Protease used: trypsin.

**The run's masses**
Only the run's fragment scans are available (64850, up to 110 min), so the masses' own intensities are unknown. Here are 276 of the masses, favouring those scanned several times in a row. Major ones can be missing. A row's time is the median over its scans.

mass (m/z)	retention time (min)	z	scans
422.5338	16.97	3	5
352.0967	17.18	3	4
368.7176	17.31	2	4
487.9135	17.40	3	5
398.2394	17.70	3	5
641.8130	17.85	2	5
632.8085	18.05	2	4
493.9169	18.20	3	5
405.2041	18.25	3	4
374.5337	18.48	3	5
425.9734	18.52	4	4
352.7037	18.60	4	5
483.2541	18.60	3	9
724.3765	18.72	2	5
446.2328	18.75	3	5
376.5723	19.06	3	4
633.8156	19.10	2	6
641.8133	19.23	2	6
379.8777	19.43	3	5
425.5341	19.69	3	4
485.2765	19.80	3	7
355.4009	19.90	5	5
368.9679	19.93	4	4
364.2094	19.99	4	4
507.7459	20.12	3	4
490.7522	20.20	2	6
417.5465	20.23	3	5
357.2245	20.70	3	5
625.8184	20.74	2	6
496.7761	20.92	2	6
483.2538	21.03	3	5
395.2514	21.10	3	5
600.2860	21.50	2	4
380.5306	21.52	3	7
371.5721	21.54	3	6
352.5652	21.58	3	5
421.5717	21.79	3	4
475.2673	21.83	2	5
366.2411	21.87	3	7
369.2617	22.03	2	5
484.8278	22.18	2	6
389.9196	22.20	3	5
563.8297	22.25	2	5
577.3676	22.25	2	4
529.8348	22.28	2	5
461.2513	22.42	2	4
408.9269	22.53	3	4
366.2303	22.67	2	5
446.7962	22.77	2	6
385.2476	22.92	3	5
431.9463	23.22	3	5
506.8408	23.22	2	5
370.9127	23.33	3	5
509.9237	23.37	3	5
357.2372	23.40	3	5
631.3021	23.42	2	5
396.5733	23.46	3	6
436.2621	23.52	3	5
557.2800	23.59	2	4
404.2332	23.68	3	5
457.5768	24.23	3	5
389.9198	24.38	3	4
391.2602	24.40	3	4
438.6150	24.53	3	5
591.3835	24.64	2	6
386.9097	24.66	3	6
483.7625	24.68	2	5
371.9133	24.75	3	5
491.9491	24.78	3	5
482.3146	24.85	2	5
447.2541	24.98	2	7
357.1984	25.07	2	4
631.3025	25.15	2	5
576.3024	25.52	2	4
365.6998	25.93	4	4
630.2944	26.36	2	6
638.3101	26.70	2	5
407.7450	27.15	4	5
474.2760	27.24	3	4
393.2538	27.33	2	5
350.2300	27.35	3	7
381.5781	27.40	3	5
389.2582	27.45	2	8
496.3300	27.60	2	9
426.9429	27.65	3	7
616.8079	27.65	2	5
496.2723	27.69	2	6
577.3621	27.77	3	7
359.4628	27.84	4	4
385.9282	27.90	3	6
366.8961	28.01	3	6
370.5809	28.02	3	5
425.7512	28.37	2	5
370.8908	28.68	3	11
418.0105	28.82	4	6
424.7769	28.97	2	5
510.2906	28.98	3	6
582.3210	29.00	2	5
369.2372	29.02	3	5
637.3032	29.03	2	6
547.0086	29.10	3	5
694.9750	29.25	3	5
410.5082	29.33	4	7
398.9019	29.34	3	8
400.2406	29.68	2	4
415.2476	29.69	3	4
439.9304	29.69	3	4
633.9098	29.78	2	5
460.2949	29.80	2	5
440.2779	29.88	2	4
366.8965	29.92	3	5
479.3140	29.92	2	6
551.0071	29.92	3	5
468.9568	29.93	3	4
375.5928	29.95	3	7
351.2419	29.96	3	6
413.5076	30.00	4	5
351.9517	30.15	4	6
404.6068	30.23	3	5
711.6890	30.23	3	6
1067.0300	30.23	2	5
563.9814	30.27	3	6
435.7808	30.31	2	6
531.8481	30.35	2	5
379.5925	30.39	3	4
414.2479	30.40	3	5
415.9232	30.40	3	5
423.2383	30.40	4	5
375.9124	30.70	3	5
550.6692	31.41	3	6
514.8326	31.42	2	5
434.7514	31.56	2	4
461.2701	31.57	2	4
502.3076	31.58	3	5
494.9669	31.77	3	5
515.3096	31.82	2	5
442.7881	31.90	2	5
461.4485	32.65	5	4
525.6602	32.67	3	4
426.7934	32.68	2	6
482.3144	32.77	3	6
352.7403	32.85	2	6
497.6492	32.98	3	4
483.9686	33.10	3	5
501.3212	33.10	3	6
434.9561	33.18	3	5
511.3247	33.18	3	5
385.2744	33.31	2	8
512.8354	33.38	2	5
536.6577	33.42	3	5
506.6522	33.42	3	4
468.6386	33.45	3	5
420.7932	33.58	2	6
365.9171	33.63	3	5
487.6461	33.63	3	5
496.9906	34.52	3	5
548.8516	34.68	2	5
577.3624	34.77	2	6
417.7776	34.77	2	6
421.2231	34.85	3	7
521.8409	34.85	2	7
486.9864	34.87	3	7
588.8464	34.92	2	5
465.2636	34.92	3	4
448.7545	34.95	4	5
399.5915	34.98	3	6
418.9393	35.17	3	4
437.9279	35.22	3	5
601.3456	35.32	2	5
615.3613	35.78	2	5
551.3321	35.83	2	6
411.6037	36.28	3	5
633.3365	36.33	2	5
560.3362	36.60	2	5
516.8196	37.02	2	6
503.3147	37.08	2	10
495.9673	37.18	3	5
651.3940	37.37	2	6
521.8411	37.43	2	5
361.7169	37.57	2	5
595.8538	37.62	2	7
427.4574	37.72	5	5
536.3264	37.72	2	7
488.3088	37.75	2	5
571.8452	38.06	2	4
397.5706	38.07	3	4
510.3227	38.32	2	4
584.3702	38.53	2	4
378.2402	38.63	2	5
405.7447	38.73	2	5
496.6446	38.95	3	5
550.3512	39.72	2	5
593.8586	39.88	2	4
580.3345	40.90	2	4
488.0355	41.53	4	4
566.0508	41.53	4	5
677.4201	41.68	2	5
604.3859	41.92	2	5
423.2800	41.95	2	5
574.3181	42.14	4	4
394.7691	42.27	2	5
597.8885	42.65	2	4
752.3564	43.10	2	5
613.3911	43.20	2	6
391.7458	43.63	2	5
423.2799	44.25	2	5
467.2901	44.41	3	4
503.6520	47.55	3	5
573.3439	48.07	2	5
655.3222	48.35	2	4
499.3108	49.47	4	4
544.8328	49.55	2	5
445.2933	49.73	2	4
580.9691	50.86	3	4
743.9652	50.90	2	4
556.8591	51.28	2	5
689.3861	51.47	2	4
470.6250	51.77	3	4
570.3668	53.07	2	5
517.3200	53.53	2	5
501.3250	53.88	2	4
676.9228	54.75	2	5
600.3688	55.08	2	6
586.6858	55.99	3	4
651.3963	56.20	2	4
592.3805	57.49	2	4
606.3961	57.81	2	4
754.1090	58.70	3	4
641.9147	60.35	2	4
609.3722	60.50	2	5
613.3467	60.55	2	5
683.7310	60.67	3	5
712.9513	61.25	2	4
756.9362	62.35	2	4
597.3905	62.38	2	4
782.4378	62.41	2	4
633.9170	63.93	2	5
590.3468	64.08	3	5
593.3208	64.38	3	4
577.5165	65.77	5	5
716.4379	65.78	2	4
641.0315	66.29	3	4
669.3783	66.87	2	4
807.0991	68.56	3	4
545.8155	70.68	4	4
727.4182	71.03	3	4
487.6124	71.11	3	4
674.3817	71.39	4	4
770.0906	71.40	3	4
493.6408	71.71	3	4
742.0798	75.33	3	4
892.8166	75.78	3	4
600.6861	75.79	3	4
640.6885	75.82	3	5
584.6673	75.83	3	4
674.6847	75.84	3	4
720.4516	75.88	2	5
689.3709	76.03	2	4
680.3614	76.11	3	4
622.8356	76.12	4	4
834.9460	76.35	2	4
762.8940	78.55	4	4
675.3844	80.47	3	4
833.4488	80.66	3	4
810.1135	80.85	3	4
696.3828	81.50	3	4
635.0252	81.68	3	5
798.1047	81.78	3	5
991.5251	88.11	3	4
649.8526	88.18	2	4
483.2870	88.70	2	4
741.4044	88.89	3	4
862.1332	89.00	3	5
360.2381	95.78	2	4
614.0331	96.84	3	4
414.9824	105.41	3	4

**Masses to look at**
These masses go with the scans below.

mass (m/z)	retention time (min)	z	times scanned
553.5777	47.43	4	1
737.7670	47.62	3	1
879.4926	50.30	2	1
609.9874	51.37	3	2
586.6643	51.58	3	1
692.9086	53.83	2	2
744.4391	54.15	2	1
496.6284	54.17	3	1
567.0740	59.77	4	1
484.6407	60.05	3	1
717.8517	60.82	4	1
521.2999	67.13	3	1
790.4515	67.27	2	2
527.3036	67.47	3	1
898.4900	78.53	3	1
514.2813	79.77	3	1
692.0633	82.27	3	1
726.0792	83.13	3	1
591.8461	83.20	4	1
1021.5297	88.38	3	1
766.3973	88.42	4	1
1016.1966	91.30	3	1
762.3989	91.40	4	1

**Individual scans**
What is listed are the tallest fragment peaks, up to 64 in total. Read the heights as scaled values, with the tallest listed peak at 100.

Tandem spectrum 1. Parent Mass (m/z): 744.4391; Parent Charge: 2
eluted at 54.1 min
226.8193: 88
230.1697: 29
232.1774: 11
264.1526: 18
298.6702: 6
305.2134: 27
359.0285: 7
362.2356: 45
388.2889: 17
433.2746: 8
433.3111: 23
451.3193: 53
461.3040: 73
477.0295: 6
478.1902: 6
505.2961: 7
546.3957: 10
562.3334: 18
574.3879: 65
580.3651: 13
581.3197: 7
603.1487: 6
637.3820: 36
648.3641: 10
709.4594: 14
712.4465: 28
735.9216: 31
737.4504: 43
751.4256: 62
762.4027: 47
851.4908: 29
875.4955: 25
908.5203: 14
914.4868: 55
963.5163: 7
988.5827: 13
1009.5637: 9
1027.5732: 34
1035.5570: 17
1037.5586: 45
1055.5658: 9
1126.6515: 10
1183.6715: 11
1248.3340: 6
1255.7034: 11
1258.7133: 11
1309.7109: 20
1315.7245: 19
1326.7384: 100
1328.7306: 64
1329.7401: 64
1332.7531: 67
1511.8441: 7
Marked peaks: 451.32 y1 | 580.37 y2 | 637.38 y3 | 751.43 y4 | 914.49 y5 | 1027.57 y6 | 1126.65 y7 | 362.24 b1 | 461.30 b2 | 574.39 b3 | 737.45 b4 | 851.49 b5 | 908.52 b6 | 1037.56 b7 | 1009.56 y6-H2O | 433.31 a2 | 546.40 a3 | 709.46 a4 | 735.92 precursor-NH3 2+ | 305.21 cleaved tag
Suggested sequence: [TMTpro]-GVLYNGEK[TMTpro] (99%)

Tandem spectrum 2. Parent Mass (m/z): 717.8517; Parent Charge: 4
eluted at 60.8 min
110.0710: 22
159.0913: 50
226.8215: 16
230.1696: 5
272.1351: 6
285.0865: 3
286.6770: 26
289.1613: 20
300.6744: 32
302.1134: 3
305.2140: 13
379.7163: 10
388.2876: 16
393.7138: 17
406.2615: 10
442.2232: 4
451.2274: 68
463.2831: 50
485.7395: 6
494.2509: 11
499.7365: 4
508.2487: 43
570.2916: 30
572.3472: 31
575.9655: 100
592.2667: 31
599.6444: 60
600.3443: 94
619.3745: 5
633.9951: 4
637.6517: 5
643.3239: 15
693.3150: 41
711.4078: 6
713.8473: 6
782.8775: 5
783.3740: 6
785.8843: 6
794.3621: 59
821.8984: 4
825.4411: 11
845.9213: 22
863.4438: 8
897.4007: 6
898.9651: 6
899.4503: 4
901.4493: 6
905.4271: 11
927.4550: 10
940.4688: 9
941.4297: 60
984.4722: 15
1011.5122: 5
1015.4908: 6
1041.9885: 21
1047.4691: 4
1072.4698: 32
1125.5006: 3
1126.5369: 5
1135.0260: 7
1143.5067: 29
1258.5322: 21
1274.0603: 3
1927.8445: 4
Marked peaks: 289.16 y2 | 592.27 y5 | 693.32 y6 | 794.36 y7 | 941.43 y8 | 1072.47 y9 | 1143.51 y10 | 1258.53 y11 | 845.92 y12 2+ | 927.46 y13 2+ | 984.47 y14 2+ | 1041.99 y15 2+ | 1135.03 y16 2+ | 406.26 b1 | 463.28 b2 | 600.34 b3 | 300.67 b3 2+ | 393.71 b4 2+ | 901.45 b5 | 451.23 b5 2+ | 1015.49 b6 | 508.25 b6 2+ | 863.44 b9 2+ | 575.97 b9 3+ | 898.97 b10 2+ | 599.64 b10 3+ | 643.32 b11 3+ | 272.14 y2-NH3 | 1125.50 y10-H2O | 442.22 b5-H2O 2+ | 499.74 b6-NH3 2+ | 572.35 a3 | 302.11 internal WD | 619.37 internal K[TMTpro]DA | 825.44 internal DNYK[TMTpro] | 110.07 immonium H | 159.09 immonium W | 305.21 cleaved tag
Suggested sequence: [TMTpro]-TGHWDNYK[TMTpro]DAMFTTSSENR (99%)

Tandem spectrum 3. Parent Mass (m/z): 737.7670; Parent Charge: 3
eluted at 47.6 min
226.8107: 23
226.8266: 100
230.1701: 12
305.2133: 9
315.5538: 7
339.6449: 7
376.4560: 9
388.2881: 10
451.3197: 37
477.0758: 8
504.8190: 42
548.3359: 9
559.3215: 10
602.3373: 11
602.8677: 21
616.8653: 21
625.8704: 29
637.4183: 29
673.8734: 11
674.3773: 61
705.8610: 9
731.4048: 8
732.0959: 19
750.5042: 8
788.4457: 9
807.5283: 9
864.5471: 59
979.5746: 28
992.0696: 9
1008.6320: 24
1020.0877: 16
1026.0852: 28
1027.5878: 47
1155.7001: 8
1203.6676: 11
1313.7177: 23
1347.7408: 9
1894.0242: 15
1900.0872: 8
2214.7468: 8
Marked peaks: 451.32 y1 | 637.42 y3 | 750.50 y4 | 807.53 y5 | 864.55 y6 | 979.57 y7 | 1203.67 y9 | 602.34 y9 2+ | 1008.63 b4 | 504.82 b4 2+ | 548.34 b5 2+ | 616.87 b6 2+ | 1347.74 b7 | 674.38 b7 2+ | 731.40 b9 2+ | 732.10 precursor-NH3 3+ | 305.21 cleaved tag
Suggested sequence: [TMTpro]-K[TMTpro]VGDSHN[Deamidated]GGISVK[TMTpro] (99%)

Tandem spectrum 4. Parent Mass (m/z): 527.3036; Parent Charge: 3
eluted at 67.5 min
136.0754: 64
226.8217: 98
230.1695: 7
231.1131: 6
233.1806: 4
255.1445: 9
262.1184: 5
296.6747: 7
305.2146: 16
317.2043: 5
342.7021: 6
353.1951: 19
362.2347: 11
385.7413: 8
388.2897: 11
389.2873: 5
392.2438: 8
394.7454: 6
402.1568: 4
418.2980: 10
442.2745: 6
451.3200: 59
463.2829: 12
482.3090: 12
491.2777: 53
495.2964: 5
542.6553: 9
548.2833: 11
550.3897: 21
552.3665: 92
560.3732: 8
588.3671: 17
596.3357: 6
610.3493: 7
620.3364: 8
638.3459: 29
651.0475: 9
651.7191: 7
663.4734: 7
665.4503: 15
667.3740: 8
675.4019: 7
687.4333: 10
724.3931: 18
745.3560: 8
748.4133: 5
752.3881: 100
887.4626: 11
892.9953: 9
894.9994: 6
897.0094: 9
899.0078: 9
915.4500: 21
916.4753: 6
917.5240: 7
Marked peaks: 451.32 y1 | 552.37 y2 | 665.45 y3 | 362.23 b1 | 491.28 b2 | 638.35 b3 | 752.39 b4 | 915.45 b5 | 620.34 b3-H2O | 463.28 a2 | 610.35 a3 | 724.39 a4 | 887.46 a5 | 262.12 internal FN | 136.08 immonium Y | 305.21 cleaved tag
Suggested sequence: [TMTpro]-GEFNYLTK[TMTpro] (99%)

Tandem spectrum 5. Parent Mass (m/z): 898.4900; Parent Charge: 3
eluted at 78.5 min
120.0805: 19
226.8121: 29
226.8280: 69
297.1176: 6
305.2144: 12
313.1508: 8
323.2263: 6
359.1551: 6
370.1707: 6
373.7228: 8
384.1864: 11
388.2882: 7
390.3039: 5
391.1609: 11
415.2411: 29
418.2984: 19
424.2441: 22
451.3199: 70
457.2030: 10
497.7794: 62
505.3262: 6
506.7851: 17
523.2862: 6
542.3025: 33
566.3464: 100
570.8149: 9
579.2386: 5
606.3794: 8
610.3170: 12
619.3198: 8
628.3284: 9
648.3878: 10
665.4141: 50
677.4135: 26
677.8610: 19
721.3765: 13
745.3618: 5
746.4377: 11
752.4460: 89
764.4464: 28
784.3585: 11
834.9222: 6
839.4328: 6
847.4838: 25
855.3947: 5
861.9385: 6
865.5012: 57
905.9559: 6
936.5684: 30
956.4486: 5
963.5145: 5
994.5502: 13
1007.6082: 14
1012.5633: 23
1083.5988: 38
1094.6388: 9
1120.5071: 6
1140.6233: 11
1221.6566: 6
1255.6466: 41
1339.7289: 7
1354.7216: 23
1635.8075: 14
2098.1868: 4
Marked peaks: 451.32 y1 | 566.35 y2 | 665.41 y3 | 752.45 y4 | 936.57 y6 | 1007.61 y7 | 1094.64 y8 | 1339.73 y11 | 418.30 b1 | 505.33 b2 | 606.38 b3 | 677.41 b4 | 764.45 b5 | 865.50 b6 | 1012.56 b7 | 1083.60 b8 | 1140.62 b9 | 1255.65 b10 | 1354.72 b11 | 648.39 y3-NH3 | 746.44 b5-H2O | 847.48 b6-H2O | 994.55 b7-H2O | 390.30 a1 | 359.16 internal GDVS | 391.16 internal FAGD | 120.08 immonium F | 305.21 cleaved tag
Suggested sequence: [TMTpro]-LSTASTFAGDVSGTSAALSVDK[TMTpro] (99%)

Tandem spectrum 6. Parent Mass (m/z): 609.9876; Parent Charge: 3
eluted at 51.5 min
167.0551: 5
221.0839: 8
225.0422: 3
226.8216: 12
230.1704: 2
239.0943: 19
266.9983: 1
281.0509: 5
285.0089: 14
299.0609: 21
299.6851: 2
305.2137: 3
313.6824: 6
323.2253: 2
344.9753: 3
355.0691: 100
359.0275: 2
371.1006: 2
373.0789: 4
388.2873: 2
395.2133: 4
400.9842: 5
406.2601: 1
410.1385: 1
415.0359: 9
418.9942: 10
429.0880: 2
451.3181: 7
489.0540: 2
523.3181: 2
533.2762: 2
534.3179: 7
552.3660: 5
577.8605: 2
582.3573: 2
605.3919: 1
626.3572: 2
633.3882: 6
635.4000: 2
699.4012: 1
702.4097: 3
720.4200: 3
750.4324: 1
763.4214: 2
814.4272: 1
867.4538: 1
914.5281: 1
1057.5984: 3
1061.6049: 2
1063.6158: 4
Marked peaks: 451.32 y1 | 552.37 y2 | 699.40 y3 | 814.43 y4 | 406.26 b1 | 534.32 b2 | 633.39 b3 | 720.42 b4 | 867.45 b5 | 635.40 y3-CH4SO | 750.43 y4-CH4SO | 702.41 b4-H2O | 605.39 a3 | 305.21 cleaved tag
Suggested sequence: [TMTpro]-TQVSM[Oxidation]FDM[Oxidation]TK[TMTpro] (90%)

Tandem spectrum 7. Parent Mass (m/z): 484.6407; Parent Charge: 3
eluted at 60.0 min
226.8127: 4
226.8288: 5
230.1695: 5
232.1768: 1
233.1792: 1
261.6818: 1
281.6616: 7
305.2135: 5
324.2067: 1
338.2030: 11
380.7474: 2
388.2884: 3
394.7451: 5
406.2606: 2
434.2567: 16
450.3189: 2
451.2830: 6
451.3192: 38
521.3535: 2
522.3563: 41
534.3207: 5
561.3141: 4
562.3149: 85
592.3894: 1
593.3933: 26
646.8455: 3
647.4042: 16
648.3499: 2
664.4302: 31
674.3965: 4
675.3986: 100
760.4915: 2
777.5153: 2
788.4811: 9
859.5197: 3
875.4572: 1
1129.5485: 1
Marked peaks: 451.32 y1 | 522.36 y2 | 261.68 y2 2+ | 593.39 y3 | 664.43 y4 | 777.52 y5 | 434.26 b1 | 562.31 b2 | 675.40 b3 | 788.48 b4 | 859.52 b5 | 324.21 y4-NH3 2+ | 760.49 y5-NH3 | 380.75 y5-NH3 2+ | 406.26 a1 | 534.32 a2 | 647.40 a3 | 305.21 cleaved tag
Suggested sequence: [TMTpro]-EQLIAAAK[TMTpro] (99%)

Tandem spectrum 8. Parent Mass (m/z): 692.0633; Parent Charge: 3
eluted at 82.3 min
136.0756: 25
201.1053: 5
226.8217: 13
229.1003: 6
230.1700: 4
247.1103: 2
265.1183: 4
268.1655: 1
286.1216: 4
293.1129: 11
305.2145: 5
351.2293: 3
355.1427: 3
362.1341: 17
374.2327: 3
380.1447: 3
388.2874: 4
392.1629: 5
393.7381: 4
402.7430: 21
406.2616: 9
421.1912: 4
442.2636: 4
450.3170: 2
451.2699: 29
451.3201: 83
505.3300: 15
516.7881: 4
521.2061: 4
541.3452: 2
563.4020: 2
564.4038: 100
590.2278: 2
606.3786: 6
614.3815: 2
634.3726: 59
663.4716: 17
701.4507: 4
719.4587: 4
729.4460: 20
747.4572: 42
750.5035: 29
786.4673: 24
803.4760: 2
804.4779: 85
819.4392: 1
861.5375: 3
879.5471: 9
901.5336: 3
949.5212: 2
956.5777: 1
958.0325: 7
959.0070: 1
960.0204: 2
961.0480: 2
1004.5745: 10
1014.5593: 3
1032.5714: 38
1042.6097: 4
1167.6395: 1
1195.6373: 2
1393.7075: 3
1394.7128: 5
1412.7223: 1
Marked peaks: 451.32 y1 | 564.40 y2 | 663.47 y3 | 750.50 y4 | 879.55 y5 | 1042.61 y6 | 406.26 b1 | 505.33 b2 | 634.37 b3 | 747.46 b4 | 804.48 b5 | 901.53 b6 | 1032.57 b7 | 1195.64 b8 | 861.54 y5-H2O | 729.45 b4-H2O | 786.47 b5-H2O | 1014.56 b7-H2O | 1393.71 b10-H2O | 606.38 a3 | 719.46 a4 | 1004.57 a7 | 1167.64 a8 | 201.11 internal PM-CO | 229.10 internal PM | 265.12 internal YE-CO | 268.17 internal IGP | 286.12 internal GPM | 293.11 internal YE | 362.13 internal YES-H2O | 380.14 internal YES | 392.16 internal PMY | 521.21 internal PMYE | 136.08 immonium Y | 305.21 cleaved tag | 1394.71 b10-H2O 13C
Suggested sequence: [TMTpro]-TVEIGPMYESVLK[TMTpro] (99%)

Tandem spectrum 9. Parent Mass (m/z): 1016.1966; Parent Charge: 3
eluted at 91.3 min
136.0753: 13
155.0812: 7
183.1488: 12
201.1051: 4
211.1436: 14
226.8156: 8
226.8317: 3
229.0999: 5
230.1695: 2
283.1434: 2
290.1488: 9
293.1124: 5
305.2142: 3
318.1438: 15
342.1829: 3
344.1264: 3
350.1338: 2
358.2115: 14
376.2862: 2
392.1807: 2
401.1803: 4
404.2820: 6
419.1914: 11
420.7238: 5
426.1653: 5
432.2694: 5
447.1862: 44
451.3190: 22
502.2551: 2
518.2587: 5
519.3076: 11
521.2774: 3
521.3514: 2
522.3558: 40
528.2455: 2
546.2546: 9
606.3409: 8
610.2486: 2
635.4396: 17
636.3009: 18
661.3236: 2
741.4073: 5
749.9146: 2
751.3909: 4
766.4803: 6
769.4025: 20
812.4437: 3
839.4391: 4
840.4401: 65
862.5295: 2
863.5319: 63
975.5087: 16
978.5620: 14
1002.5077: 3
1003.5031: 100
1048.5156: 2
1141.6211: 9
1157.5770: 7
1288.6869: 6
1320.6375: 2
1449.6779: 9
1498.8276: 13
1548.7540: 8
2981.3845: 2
Marked peaks: 451.32 y1 | 522.36 y2 | 635.44 y3 | 766.48 y4 | 863.53 y5 | 432.27 y5 2+ | 978.56 y6 | 1141.62 y7 | 1288.69 y8 | 1498.83 y10 | 749.91 y10 2+ | 404.28 b1 | 519.31 b2 | 606.34 b3 | 769.40 b4 | 840.44 b5 | 1003.50 b6 | 1157.58 b8 | 1320.64 b9 | 1449.68 b10 | 1548.75 b11 | 741.41 y10-NH3 2+ | 751.39 b4-H2O | 376.29 a1 | 812.44 a5 | 975.51 a6 | 155.08 internal PG | 183.15 internal PI-CO | 201.11 internal PM-CO | 211.14 internal PI | 229.10 internal PM | 293.11 internal YE | 318.14 internal YPG | 342.18 internal PMI | 344.13 internal DPM | 350.13 internal GYE | 358.21 internal PIF | 392.18 internal YEV | 426.17 internal FYD | 447.19 internal PGYE | 521.28 internal PIFY | 546.25 internal PGYEV | 636.30 internal PIFYD | 136.08 immonium Y | 305.21 cleaved tag
Suggested sequence: [TMTpro]-VDSYAYPGYEVPIFYDPMIAK[TMTpro] (99%)

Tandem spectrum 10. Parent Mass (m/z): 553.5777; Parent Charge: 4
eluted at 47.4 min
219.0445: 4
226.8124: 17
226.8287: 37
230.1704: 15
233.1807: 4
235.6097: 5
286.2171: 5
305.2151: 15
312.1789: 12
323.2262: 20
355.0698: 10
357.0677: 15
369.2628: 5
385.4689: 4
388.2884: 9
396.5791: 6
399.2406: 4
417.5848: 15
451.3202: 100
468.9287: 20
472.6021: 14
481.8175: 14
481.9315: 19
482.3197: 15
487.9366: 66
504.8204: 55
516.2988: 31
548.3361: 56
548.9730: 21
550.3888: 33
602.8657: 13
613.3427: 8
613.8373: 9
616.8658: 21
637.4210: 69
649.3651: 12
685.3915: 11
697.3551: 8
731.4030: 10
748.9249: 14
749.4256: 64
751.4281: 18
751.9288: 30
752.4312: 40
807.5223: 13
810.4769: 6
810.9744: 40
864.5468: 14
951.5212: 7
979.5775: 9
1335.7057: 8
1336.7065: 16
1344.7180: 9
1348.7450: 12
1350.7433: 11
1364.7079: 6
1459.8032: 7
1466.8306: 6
Same neutral mass as scan 3, at another charge and at about the same time. The peaks in common include that scan's b5 2+, b6 2+, b9 2+, y1, y3, y5, y6 and y7.
Marked peaks: 451.32 y1 | 550.39 y2 | 637.42 y3 | 807.52 y5 | 864.55 y6 | 979.58 y7 | 369.26 b1 2+ | 504.82 b4 2+ | 548.34 b5 2+ | 616.87 b6 2+ | 468.93 b8 3+ | 731.40 b9 2+ | 487.94 b9 3+ | 305.22 cleaved tag
Suggested sequence: [TMTpro]-K[TMTpro]VGDSHN[Deamidated]GGISVK[TMTpro] (99%)

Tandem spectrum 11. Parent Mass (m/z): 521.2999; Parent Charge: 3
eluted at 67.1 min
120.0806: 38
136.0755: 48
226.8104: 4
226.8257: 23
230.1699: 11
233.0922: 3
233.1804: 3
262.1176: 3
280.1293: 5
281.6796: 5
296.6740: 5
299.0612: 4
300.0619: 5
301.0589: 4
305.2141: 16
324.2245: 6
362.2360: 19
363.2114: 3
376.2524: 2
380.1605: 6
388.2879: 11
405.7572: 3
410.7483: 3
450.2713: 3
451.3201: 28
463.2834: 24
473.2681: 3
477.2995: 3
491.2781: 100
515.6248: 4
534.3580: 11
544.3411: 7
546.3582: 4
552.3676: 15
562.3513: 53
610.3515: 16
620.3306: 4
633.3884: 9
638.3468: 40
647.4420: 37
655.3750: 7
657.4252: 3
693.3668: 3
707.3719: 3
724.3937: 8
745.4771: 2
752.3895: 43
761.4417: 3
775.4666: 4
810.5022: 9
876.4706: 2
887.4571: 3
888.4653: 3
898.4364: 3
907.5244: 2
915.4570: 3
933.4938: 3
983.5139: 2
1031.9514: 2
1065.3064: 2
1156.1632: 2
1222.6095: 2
Marked peaks: 451.32 y1 | 534.36 y2 | 647.44 y3 | 324.22 y3 2+ | 810.50 y4 | 405.76 y4 2+ | 362.24 b1 | 491.28 b2 | 638.35 b3 | 752.39 b4 | 915.46 b5 | 907.52 y5-NH3 | 473.27 b2-H2O | 620.33 b3-H2O | 463.28 a2 | 610.35 a3 | 724.39 a4 | 887.46 a5 | 515.62 precursor-NH3 3+ | 262.12 internal FN | 120.08 immonium F | 136.08 immonium Y | 305.21 cleaved tag | 888.47 a5 13C
Suggested sequence: [TMTpro]-GEFNYLT[Dehydrated]K[TMTpro] (35%)

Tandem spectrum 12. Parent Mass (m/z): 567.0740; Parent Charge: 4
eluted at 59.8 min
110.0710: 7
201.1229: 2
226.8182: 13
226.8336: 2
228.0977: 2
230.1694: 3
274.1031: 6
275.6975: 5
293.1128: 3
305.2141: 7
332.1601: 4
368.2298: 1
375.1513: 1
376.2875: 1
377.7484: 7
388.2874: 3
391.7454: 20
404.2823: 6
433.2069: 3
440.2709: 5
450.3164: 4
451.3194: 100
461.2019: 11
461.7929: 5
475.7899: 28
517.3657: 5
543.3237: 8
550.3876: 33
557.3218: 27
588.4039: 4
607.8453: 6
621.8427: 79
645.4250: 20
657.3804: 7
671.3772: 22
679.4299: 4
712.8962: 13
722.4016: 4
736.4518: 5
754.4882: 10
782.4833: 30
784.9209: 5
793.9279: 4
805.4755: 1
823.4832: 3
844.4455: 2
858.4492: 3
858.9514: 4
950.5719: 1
Marked peaks: 451.32 y1 | 550.39 y2 | 275.70 y2 2+ | 679.43 y3 | 736.45 y4 | 823.48 y5 | 404.28 b1 | 517.37 b2 | 588.40 b3 | 645.43 b4 | 782.48 b5 | 391.75 b5 2+ | 440.27 b6 2+ | 950.57 b7 | 475.79 b7 2+ | 557.32 b8 2+ | 621.84 b9 2+ | 671.38 b10 2+ | 793.93 b13 2+ | 858.45 b14 2+ | 805.48 y5-H2O | 712.90 b11-H2O 2+ | 784.92 b13-H2O 2+ | 376.29 a1 | 754.49 a5 | 201.12 internal VT | 274.10 internal SGE | 293.11 internal YE | 332.16 internal PAY | 375.15 internal TSGE | 461.20 internal PAYE | 110.07 immonium H | 305.21 cleaved tag | 858.95 b14 2+ 13C
Suggested sequence: [TMTpro]-VLAGHPAYEVTSGEVK[TMTpro] (99%)

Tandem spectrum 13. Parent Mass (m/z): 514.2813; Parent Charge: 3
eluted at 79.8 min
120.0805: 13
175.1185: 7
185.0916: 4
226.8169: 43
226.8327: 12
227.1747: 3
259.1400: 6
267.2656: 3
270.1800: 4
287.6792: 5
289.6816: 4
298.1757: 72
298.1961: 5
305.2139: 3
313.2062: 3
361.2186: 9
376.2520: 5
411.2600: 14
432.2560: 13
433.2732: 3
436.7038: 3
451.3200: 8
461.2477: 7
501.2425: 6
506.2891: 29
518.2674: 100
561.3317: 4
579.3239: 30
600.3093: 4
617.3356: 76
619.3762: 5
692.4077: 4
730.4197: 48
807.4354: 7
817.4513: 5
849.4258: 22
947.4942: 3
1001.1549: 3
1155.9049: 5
Marked peaks: 175.12 y1 | 361.22 y3 | 432.26 y4 | 579.32 y5 | 692.41 y6 | 807.44 y7 | 506.29 b2 | 619.38 b3 | 849.43 b5 | 120.08 immonium F | 305.21 cleaved tag
Suggested sequence: [TMTpro]-SNLDDIFASVR (99%)

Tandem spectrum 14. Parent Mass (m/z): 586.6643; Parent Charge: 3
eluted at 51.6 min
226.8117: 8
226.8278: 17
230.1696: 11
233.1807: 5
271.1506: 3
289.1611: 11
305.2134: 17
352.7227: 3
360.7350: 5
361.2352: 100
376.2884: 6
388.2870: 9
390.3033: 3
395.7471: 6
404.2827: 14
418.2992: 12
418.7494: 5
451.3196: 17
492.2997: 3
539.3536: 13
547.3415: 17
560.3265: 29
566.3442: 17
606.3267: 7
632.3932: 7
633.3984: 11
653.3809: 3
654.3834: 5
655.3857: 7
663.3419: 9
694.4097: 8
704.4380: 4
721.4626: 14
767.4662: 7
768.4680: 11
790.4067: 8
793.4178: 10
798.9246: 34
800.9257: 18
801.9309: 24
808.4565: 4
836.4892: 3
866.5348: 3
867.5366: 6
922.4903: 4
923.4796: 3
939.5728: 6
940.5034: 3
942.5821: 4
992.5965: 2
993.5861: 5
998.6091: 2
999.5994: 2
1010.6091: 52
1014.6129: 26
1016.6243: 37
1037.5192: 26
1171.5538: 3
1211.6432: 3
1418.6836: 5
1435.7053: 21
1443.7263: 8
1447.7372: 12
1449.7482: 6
Marked peaks: 451.32 y1 | 721.46 y3 | 361.24 y3 2+ | 836.49 y4 | 418.75 y4 2+ | 1211.64 y7 | 606.33 y7 2+ | 418.30 b1 | 547.34 b2 | 694.41 b3 | 808.46 b4 | 922.49 b5 | 1037.52 b6 | 704.44 y3-NH3 | 352.72 y3-NH3 2+ | 390.30 a1 | 305.21 cleaved tag
Suggested sequence: [TMTpro]-LEFNNDNRK[TMTpro] (99%)

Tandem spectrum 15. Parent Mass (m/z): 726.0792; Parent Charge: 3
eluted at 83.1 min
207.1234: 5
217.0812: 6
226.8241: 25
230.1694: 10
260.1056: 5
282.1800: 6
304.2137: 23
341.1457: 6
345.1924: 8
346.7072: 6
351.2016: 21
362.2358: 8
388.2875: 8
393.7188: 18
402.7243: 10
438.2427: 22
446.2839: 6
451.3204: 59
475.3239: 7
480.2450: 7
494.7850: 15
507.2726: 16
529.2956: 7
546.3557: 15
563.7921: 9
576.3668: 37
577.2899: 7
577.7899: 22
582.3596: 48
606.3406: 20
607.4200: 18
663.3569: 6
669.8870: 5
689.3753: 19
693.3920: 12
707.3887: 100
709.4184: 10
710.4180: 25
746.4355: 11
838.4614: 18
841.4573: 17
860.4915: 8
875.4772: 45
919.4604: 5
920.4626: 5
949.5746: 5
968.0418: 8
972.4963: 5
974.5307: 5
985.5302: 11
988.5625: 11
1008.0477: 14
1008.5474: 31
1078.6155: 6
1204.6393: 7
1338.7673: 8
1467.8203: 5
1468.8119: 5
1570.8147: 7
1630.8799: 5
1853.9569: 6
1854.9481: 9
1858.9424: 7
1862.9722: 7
Marked peaks: 607.42 y2 | 304.21 y2 2+ | 949.57 y5 | 1078.62 y6 | 1338.77 y8 | 669.89 y8 2+ | 1467.82 y9 | 1630.88 y10 | 362.24 b1 | 475.32 b2 | 546.36 b3 | 709.42 b4 | 838.46 b5 | 985.53 b6 | 1468.81 y9 13C
Suggested sequence: [TMTpro]-GLAYEFIEQVDK[TMTpro]R (99%)
Looks chimeric with: [TMTpro]-SDVTPALSEMMQMK[TMTpro], charge 3, m/z 726.05; its peaks: 451.32 y1 | 507.27 b2 | 582.36 y2 | 606.34 b3 | 707.39 b4 | 710.42 y3 | 841.46 y4 | 875.48 b6 | 972.50 y5 | 988.56 b7 | 1204.64 b9

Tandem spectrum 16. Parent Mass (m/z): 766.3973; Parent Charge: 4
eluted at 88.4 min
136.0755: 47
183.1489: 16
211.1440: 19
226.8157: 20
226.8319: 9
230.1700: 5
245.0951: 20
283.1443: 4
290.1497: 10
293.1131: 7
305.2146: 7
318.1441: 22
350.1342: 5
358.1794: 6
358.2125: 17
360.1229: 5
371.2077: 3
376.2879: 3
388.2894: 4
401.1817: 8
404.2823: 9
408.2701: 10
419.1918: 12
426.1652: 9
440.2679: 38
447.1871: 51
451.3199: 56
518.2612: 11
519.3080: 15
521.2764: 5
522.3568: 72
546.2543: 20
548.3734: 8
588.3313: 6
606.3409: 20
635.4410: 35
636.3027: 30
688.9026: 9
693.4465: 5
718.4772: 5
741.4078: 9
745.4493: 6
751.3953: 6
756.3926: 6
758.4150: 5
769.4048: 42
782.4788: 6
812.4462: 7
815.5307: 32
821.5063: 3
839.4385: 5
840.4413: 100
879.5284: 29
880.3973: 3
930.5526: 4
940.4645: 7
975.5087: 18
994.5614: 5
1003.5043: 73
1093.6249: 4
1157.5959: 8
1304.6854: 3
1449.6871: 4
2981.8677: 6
Compared with scan 9, this peptide measures about 15.99 Da heavier. The peaks in common include scan 9's b3, b4, b5, b6, b10, y1, y2 and y3. Moved by the same mass, divided by the ion's charge: scan 9's y4 to 782.48, y5 to 879.53, y5 2+ to 440.27, y6 to 994.56, y8 to 1304.69.
Marked peaks: 451.32 y1 | 522.36 y2 | 635.44 y3 | 782.48 y4 | 879.53 y5 | 440.27 y5 2+ | 994.56 y6 | 1304.69 y8 | 404.28 b1 | 519.31 b2 | 606.34 b3 | 769.40 b4 | 840.44 b5 | 1003.50 b6 | 1449.69 b10 | 718.48 y4-CH4SO | 815.53 y5-CH4SO | 408.27 y5-CH4SO 2+ | 930.55 y6-CH4SO | 1093.62 y7-CH4SO | 588.33 b3-H2O | 751.40 b4-H2O | 376.29 a1 | 741.41 a4 | 812.45 a5 | 975.51 a6 | 183.15 internal PI-CO | 211.14 internal PI | 245.10 internal PM[Oxidation] | 293.11 internal YE | 318.14 internal YPG | 350.13 internal GYE | 358.18 internal PM[Oxidation]I | 358.21 internal PIF | 360.12 internal DPM[Oxidation] | 426.17 internal FYD | 447.19 internal PGYE | 521.28 internal PIFY | 546.25 internal PGYEV | 636.30 internal PIFYD | 136.08 immonium Y | 305.21 cleaved tag
Suggested sequence: [TMTpro]-VDSYAYPGYEVPIFYDPM[Oxidation]IAK[TMTpro] (99%)

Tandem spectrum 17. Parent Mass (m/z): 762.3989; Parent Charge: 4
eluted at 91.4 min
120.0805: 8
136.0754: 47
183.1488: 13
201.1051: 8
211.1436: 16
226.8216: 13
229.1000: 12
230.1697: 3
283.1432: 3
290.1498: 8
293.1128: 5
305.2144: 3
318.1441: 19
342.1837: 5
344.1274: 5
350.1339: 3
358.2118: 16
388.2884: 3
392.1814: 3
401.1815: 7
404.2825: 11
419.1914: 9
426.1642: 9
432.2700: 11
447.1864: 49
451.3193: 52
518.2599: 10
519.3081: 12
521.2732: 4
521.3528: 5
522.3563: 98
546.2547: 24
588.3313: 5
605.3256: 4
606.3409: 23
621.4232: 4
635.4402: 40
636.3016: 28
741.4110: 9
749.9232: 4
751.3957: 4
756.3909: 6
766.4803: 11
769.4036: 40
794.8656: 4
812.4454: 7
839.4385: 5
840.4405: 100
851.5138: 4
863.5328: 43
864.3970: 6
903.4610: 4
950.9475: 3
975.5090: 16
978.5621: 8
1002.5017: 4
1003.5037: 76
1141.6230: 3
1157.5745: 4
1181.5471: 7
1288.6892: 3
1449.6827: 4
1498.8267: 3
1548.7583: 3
Same neutral mass as scan 9, in a different charge state and at about the same time. The peaks in common include scan 9's y4, y5, y5 2+, y6, y7, y8, y10 and y10 2+.
Marked peaks: 451.32 y1 | 522.36 y2 | 635.44 y3 | 766.48 y4 | 863.53 y5 | 432.27 y5 2+ | 978.56 y6 | 1141.62 y7 | 1288.69 y8 | 1498.83 y10 | 749.92 y10 2+ | 404.28 b1 | 519.31 b2 | 606.34 b3 | 769.40 b4 | 840.44 b5 | 1003.50 b6 | 1157.57 b8 | 1449.68 b10 | 1548.76 b11 | 741.41 y10-NH3 2+ | 588.33 b3-H2O | 751.40 b4-H2O | 812.45 a5 | 975.51 a6 | 183.15 internal PI-CO | 201.11 internal PM-CO | 211.14 internal PI | 229.10 internal PM | 293.11 internal YE | 318.14 internal YPG | 342.18 internal PMI | 344.13 internal DPM | 350.13 internal GYE | 358.21 internal PIF | 392.18 internal YEV | 426.16 internal FYD | 447.19 internal PGYE | 521.27 internal PIFY | 546.25 internal PGYEV | 636.30 internal PIFYD | 120.08 immonium F | 136.08 immonium Y | 305.21 cleaved tag
Suggested sequence: [TMTpro]-VDSYAYPGYEVPIFYDPMIAK[TMTpro] (99%)

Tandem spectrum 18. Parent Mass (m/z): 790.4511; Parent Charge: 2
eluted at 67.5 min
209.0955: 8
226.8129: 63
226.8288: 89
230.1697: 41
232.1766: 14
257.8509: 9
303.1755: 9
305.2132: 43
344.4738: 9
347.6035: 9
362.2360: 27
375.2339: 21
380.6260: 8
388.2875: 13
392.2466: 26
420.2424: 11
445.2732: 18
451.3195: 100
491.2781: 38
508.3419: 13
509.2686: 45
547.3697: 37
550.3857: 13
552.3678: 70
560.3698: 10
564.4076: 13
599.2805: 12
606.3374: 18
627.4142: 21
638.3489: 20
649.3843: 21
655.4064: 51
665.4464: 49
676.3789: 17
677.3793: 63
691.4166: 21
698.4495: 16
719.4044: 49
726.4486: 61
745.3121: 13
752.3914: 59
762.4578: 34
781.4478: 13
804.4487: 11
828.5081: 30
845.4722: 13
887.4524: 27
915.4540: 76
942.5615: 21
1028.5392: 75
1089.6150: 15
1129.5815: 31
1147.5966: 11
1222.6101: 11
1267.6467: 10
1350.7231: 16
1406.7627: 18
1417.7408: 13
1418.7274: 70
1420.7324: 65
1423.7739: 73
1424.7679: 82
Same neutral mass as scan 4, in a different charge state and at about the same time. Shared peaks include scan 4's b1, b2, b3, b4, b5, y1, y2 and y3.
Marked peaks: 451.32 y1 | 552.37 y2 | 665.45 y3 | 828.51 y4 | 942.56 y5 | 1089.62 y6 | 362.24 b1 | 491.28 b2 | 638.35 b3 | 752.39 b4 | 915.45 b5 | 1028.54 b6 | 1129.58 b7 | 887.45 a5 | 781.45 precursor-H2O 2+ | 305.21 cleaved tag
Suggested sequence: [TMTpro]-GEFNYLTK[TMTpro] (99%)

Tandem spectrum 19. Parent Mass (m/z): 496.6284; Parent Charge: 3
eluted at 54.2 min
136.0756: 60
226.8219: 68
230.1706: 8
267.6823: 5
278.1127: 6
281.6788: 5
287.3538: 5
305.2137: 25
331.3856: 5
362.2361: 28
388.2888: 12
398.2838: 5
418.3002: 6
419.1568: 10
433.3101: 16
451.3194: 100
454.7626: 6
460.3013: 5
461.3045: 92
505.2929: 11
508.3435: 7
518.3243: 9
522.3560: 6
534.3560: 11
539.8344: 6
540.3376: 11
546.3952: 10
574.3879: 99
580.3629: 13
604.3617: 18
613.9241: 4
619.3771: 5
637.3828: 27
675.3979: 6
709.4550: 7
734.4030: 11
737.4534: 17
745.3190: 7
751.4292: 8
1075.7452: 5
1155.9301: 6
Same neutral mass as scan 1, in a different charge state and at about the same time. The peaks in common include that scan's b1, b2, b3, b4, y1, y2, y3 and y4.
Marked peaks: 451.32 y1 | 580.36 y2 | 637.38 y3 | 751.43 y4 | 362.24 b1 | 461.30 b2 | 574.39 b3 | 737.45 b4 | 281.68 y2-H2O 2+ | 619.38 y3-H2O | 734.40 y4-NH3 | 433.31 a2 | 546.40 a3 | 709.46 a4 | 278.11 internal YN | 136.08 immonium Y | 305.21 cleaved tag
Suggested sequence: [TMTpro]-GVLYNGEK[TMTpro] (99%)

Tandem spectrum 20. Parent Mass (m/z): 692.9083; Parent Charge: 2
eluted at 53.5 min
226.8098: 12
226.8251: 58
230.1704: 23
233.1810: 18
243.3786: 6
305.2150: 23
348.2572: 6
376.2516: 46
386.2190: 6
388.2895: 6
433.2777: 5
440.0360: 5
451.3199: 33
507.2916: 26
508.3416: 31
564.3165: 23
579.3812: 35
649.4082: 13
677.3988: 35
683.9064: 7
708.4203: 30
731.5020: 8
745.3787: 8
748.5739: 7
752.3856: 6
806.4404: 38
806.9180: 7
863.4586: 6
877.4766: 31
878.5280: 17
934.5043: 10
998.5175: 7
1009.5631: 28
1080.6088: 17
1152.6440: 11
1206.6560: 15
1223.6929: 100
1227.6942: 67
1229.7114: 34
Marked peaks: 451.32 y1 | 508.34 y2 | 579.38 y3 | 708.42 y4 | 878.53 y6 | 1009.56 y7 | 376.25 b1 | 507.29 b2 | 564.32 b3 | 677.40 b4 | 806.44 b5 | 877.48 b6 | 934.50 b7 | 348.26 a1 | 683.91 precursor-H2O 2+ | 305.22 cleaved tag
Suggested sequence: [TMTpro]-AMGIEAGK[TMTpro] (99%)

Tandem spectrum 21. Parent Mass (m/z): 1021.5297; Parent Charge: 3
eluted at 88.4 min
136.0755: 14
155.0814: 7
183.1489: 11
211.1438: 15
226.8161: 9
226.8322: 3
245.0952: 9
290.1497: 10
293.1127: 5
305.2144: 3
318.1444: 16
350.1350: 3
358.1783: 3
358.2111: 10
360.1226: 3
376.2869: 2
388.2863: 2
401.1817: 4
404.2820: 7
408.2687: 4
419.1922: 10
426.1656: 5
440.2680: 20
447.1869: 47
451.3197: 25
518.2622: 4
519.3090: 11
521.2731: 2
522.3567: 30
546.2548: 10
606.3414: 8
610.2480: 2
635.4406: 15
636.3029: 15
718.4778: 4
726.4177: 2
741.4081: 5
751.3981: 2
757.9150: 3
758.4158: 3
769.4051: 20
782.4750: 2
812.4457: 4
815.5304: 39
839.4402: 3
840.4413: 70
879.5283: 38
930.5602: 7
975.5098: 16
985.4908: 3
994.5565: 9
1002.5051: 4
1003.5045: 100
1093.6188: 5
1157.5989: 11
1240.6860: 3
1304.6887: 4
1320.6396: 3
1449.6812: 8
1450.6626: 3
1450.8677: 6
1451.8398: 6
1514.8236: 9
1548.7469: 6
The same neutral mass as scan 16, in a different charge state and at about the same time. Shared peaks include scan 16's y1, y2, y3, y4, y5, y5 2+, y6 and y8.
Marked peaks: 451.32 y1 | 522.36 y2 | 635.44 y3 | 782.48 y4 | 879.53 y5 | 440.27 y5 2+ | 994.56 y6 | 1304.69 y8 | 1514.82 y10 | 757.92 y10 2+ | 404.28 b1 | 519.31 b2 | 606.34 b3 | 769.41 b4 | 840.44 b5 | 1003.50 b6 | 1320.64 b9 | 1449.68 b10 | 1548.75 b11 | 718.48 y4-CH4SO | 815.53 y5-CH4SO | 408.27 y5-CH4SO 2+ | 930.56 y6-CH4SO | 1093.62 y7-CH4SO | 1240.69 y8-CH4SO | 751.40 b4-H2O | 985.49 b6-H2O | 376.29 a1 | 741.41 a4 | 812.45 a5 | 975.51 a6 | 155.08 internal PG | 183.15 internal PI-CO | 211.14 internal PI | 245.10 internal PM[Oxidation] | 293.11 internal YE | 318.14 internal YPG | 350.14 internal GYE | 358.18 internal PM[Oxidation]I | 358.21 internal PIF | 360.12 internal DPM[Oxidation] | 426.17 internal FYD | 447.19 internal PGYE | 521.27 internal PIFY | 546.25 internal PGYEV | 636.30 internal PIFYD | 136.08 immonium Y | 305.21 cleaved tag | 758.42 y10 2+ 13C
Suggested sequence: [TMTpro]-VDSYAYPGYEVPIFYDPM[Oxidation]IAK[TMTpro] (99%)

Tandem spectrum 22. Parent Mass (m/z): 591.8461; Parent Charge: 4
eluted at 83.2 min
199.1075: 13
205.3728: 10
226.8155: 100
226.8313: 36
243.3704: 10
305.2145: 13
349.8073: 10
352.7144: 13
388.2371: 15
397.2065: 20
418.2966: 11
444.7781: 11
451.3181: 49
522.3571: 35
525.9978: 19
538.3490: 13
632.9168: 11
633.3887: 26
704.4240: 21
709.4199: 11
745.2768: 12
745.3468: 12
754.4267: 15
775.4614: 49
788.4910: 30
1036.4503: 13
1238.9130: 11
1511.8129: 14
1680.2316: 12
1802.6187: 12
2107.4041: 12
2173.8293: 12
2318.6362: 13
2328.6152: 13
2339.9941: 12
Marked peaks: 451.32 y1 | 538.35 y2 | 754.43 y4 | 633.39 b4 | 704.42 b5 | 775.46 b6 | 397.21 internal ADIP | 305.21 cleaved tag
Suggested sequence: [TMTpro]-VTAGAALAAADIPALDTSK[TMTpro] (90%)

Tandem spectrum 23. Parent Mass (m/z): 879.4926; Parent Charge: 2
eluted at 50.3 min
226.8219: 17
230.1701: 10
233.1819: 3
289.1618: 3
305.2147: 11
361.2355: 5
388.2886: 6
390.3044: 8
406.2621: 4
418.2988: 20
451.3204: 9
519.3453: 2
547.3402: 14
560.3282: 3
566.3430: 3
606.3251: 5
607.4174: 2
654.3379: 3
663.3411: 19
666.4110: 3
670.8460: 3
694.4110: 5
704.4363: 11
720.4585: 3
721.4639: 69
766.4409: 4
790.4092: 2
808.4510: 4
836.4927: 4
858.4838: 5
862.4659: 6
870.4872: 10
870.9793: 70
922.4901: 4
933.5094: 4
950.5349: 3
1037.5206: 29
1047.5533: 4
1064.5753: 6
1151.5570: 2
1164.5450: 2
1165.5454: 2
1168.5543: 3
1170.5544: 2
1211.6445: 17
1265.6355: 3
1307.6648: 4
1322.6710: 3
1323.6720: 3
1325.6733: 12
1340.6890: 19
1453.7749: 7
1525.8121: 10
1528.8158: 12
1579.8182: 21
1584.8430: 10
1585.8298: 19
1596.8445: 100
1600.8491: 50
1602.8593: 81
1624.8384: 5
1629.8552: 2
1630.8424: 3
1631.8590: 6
The same neutral mass as scan 14, at another charge. Recurring here: that scan's b4, b5, b6, y1, y3, y4, y7 and y7 2+.
Marked peaks: 451.32 y1 | 607.42 y2 | 721.46 y3 | 836.49 y4 | 950.53 y5 | 1064.58 y6 | 1211.64 y7 | 606.33 y7 2+ | 1340.69 y8 | 670.85 y8 2+ | 418.30 b1 | 547.34 b2 | 694.41 b3 | 808.45 b4 | 922.49 b5 | 1037.52 b6 | 1151.56 b7 | 1307.66 b8 | 654.34 b8 2+ | 704.44 y3-NH3 | 933.51 y5-NH3 | 1047.55 y6-NH3 | 1322.67 y8-H2O | 1323.67 y8-NH3 | 390.30 a1 | 519.35 a2 | 666.41 a3 | 870.49 precursor-H2O 2+ | 870.98 precursor-NH3 2+ | 305.21 cleaved tag
Suggested sequence: [TMTpro]-LEFNNDNRK[TMTpro] (99%)

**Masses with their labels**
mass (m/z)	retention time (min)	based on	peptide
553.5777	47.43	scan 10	[TMTpro]-K[TMTpro]VGDSHN[Deamidated]GGISVK[TMTpro]
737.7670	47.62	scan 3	[TMTpro]-K[TMTpro]VGDSHN[Deamidated]GGISVK[TMTpro]
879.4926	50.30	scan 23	[TMTpro]-LEFNNDNRK[TMTpro]
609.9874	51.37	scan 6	[TMTpro]-TQVSM[Oxidation]FDM[Oxidation]TK[TMTpro]
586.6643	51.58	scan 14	[TMTpro]-LEFNNDNRK[TMTpro]
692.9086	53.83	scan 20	[TMTpro]-AMGIEAGK[TMTpro]
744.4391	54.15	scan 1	[TMTpro]-GVLYNGEK[TMTpro]
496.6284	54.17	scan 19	[TMTpro]-GVLYNGEK[TMTpro]
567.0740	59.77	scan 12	[TMTpro]-VLAGHPAYEVTSGEVK[TMTpro]
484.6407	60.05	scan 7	[TMTpro]-EQLIAAAK[TMTpro]
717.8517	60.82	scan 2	[TMTpro]-TGHWDNYK[TMTpro]DAMFTTSSENR
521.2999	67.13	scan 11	[TMTpro]-GEFNYLT[Dehydrated]K[TMTpro] (only a guess)
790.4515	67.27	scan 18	[TMTpro]-GEFNYLTK[TMTpro]
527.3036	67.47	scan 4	[TMTpro]-GEFNYLTK[TMTpro]
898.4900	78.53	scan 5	[TMTpro]-LSTASTFAGDVSGTSAALSVDK[TMTpro]
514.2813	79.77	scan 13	[TMTpro]-SNLDDIFASVR
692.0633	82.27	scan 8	[TMTpro]-TVEIGPMYESVLK[TMTpro]
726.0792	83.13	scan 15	[TMTpro]-GLAYEFIEQVDK[TMTpro]R
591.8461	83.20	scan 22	[TMTpro]-VTAGAALAAADIPALDTSK[TMTpro]
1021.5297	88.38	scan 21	[TMTpro]-VDSYAYPGYEVPIFYDPM[Oxidation]IAK[TMTpro]
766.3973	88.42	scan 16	[TMTpro]-VDSYAYPGYEVPIFYDPM[Oxidation]IAK[TMTpro]
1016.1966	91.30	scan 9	[TMTpro]-VDSYAYPGYEVPIFYDPMIAK[TMTpro]
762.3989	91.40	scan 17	[TMTpro]-VDSYAYPGYEVPIFYDPMIAK[TMTpro]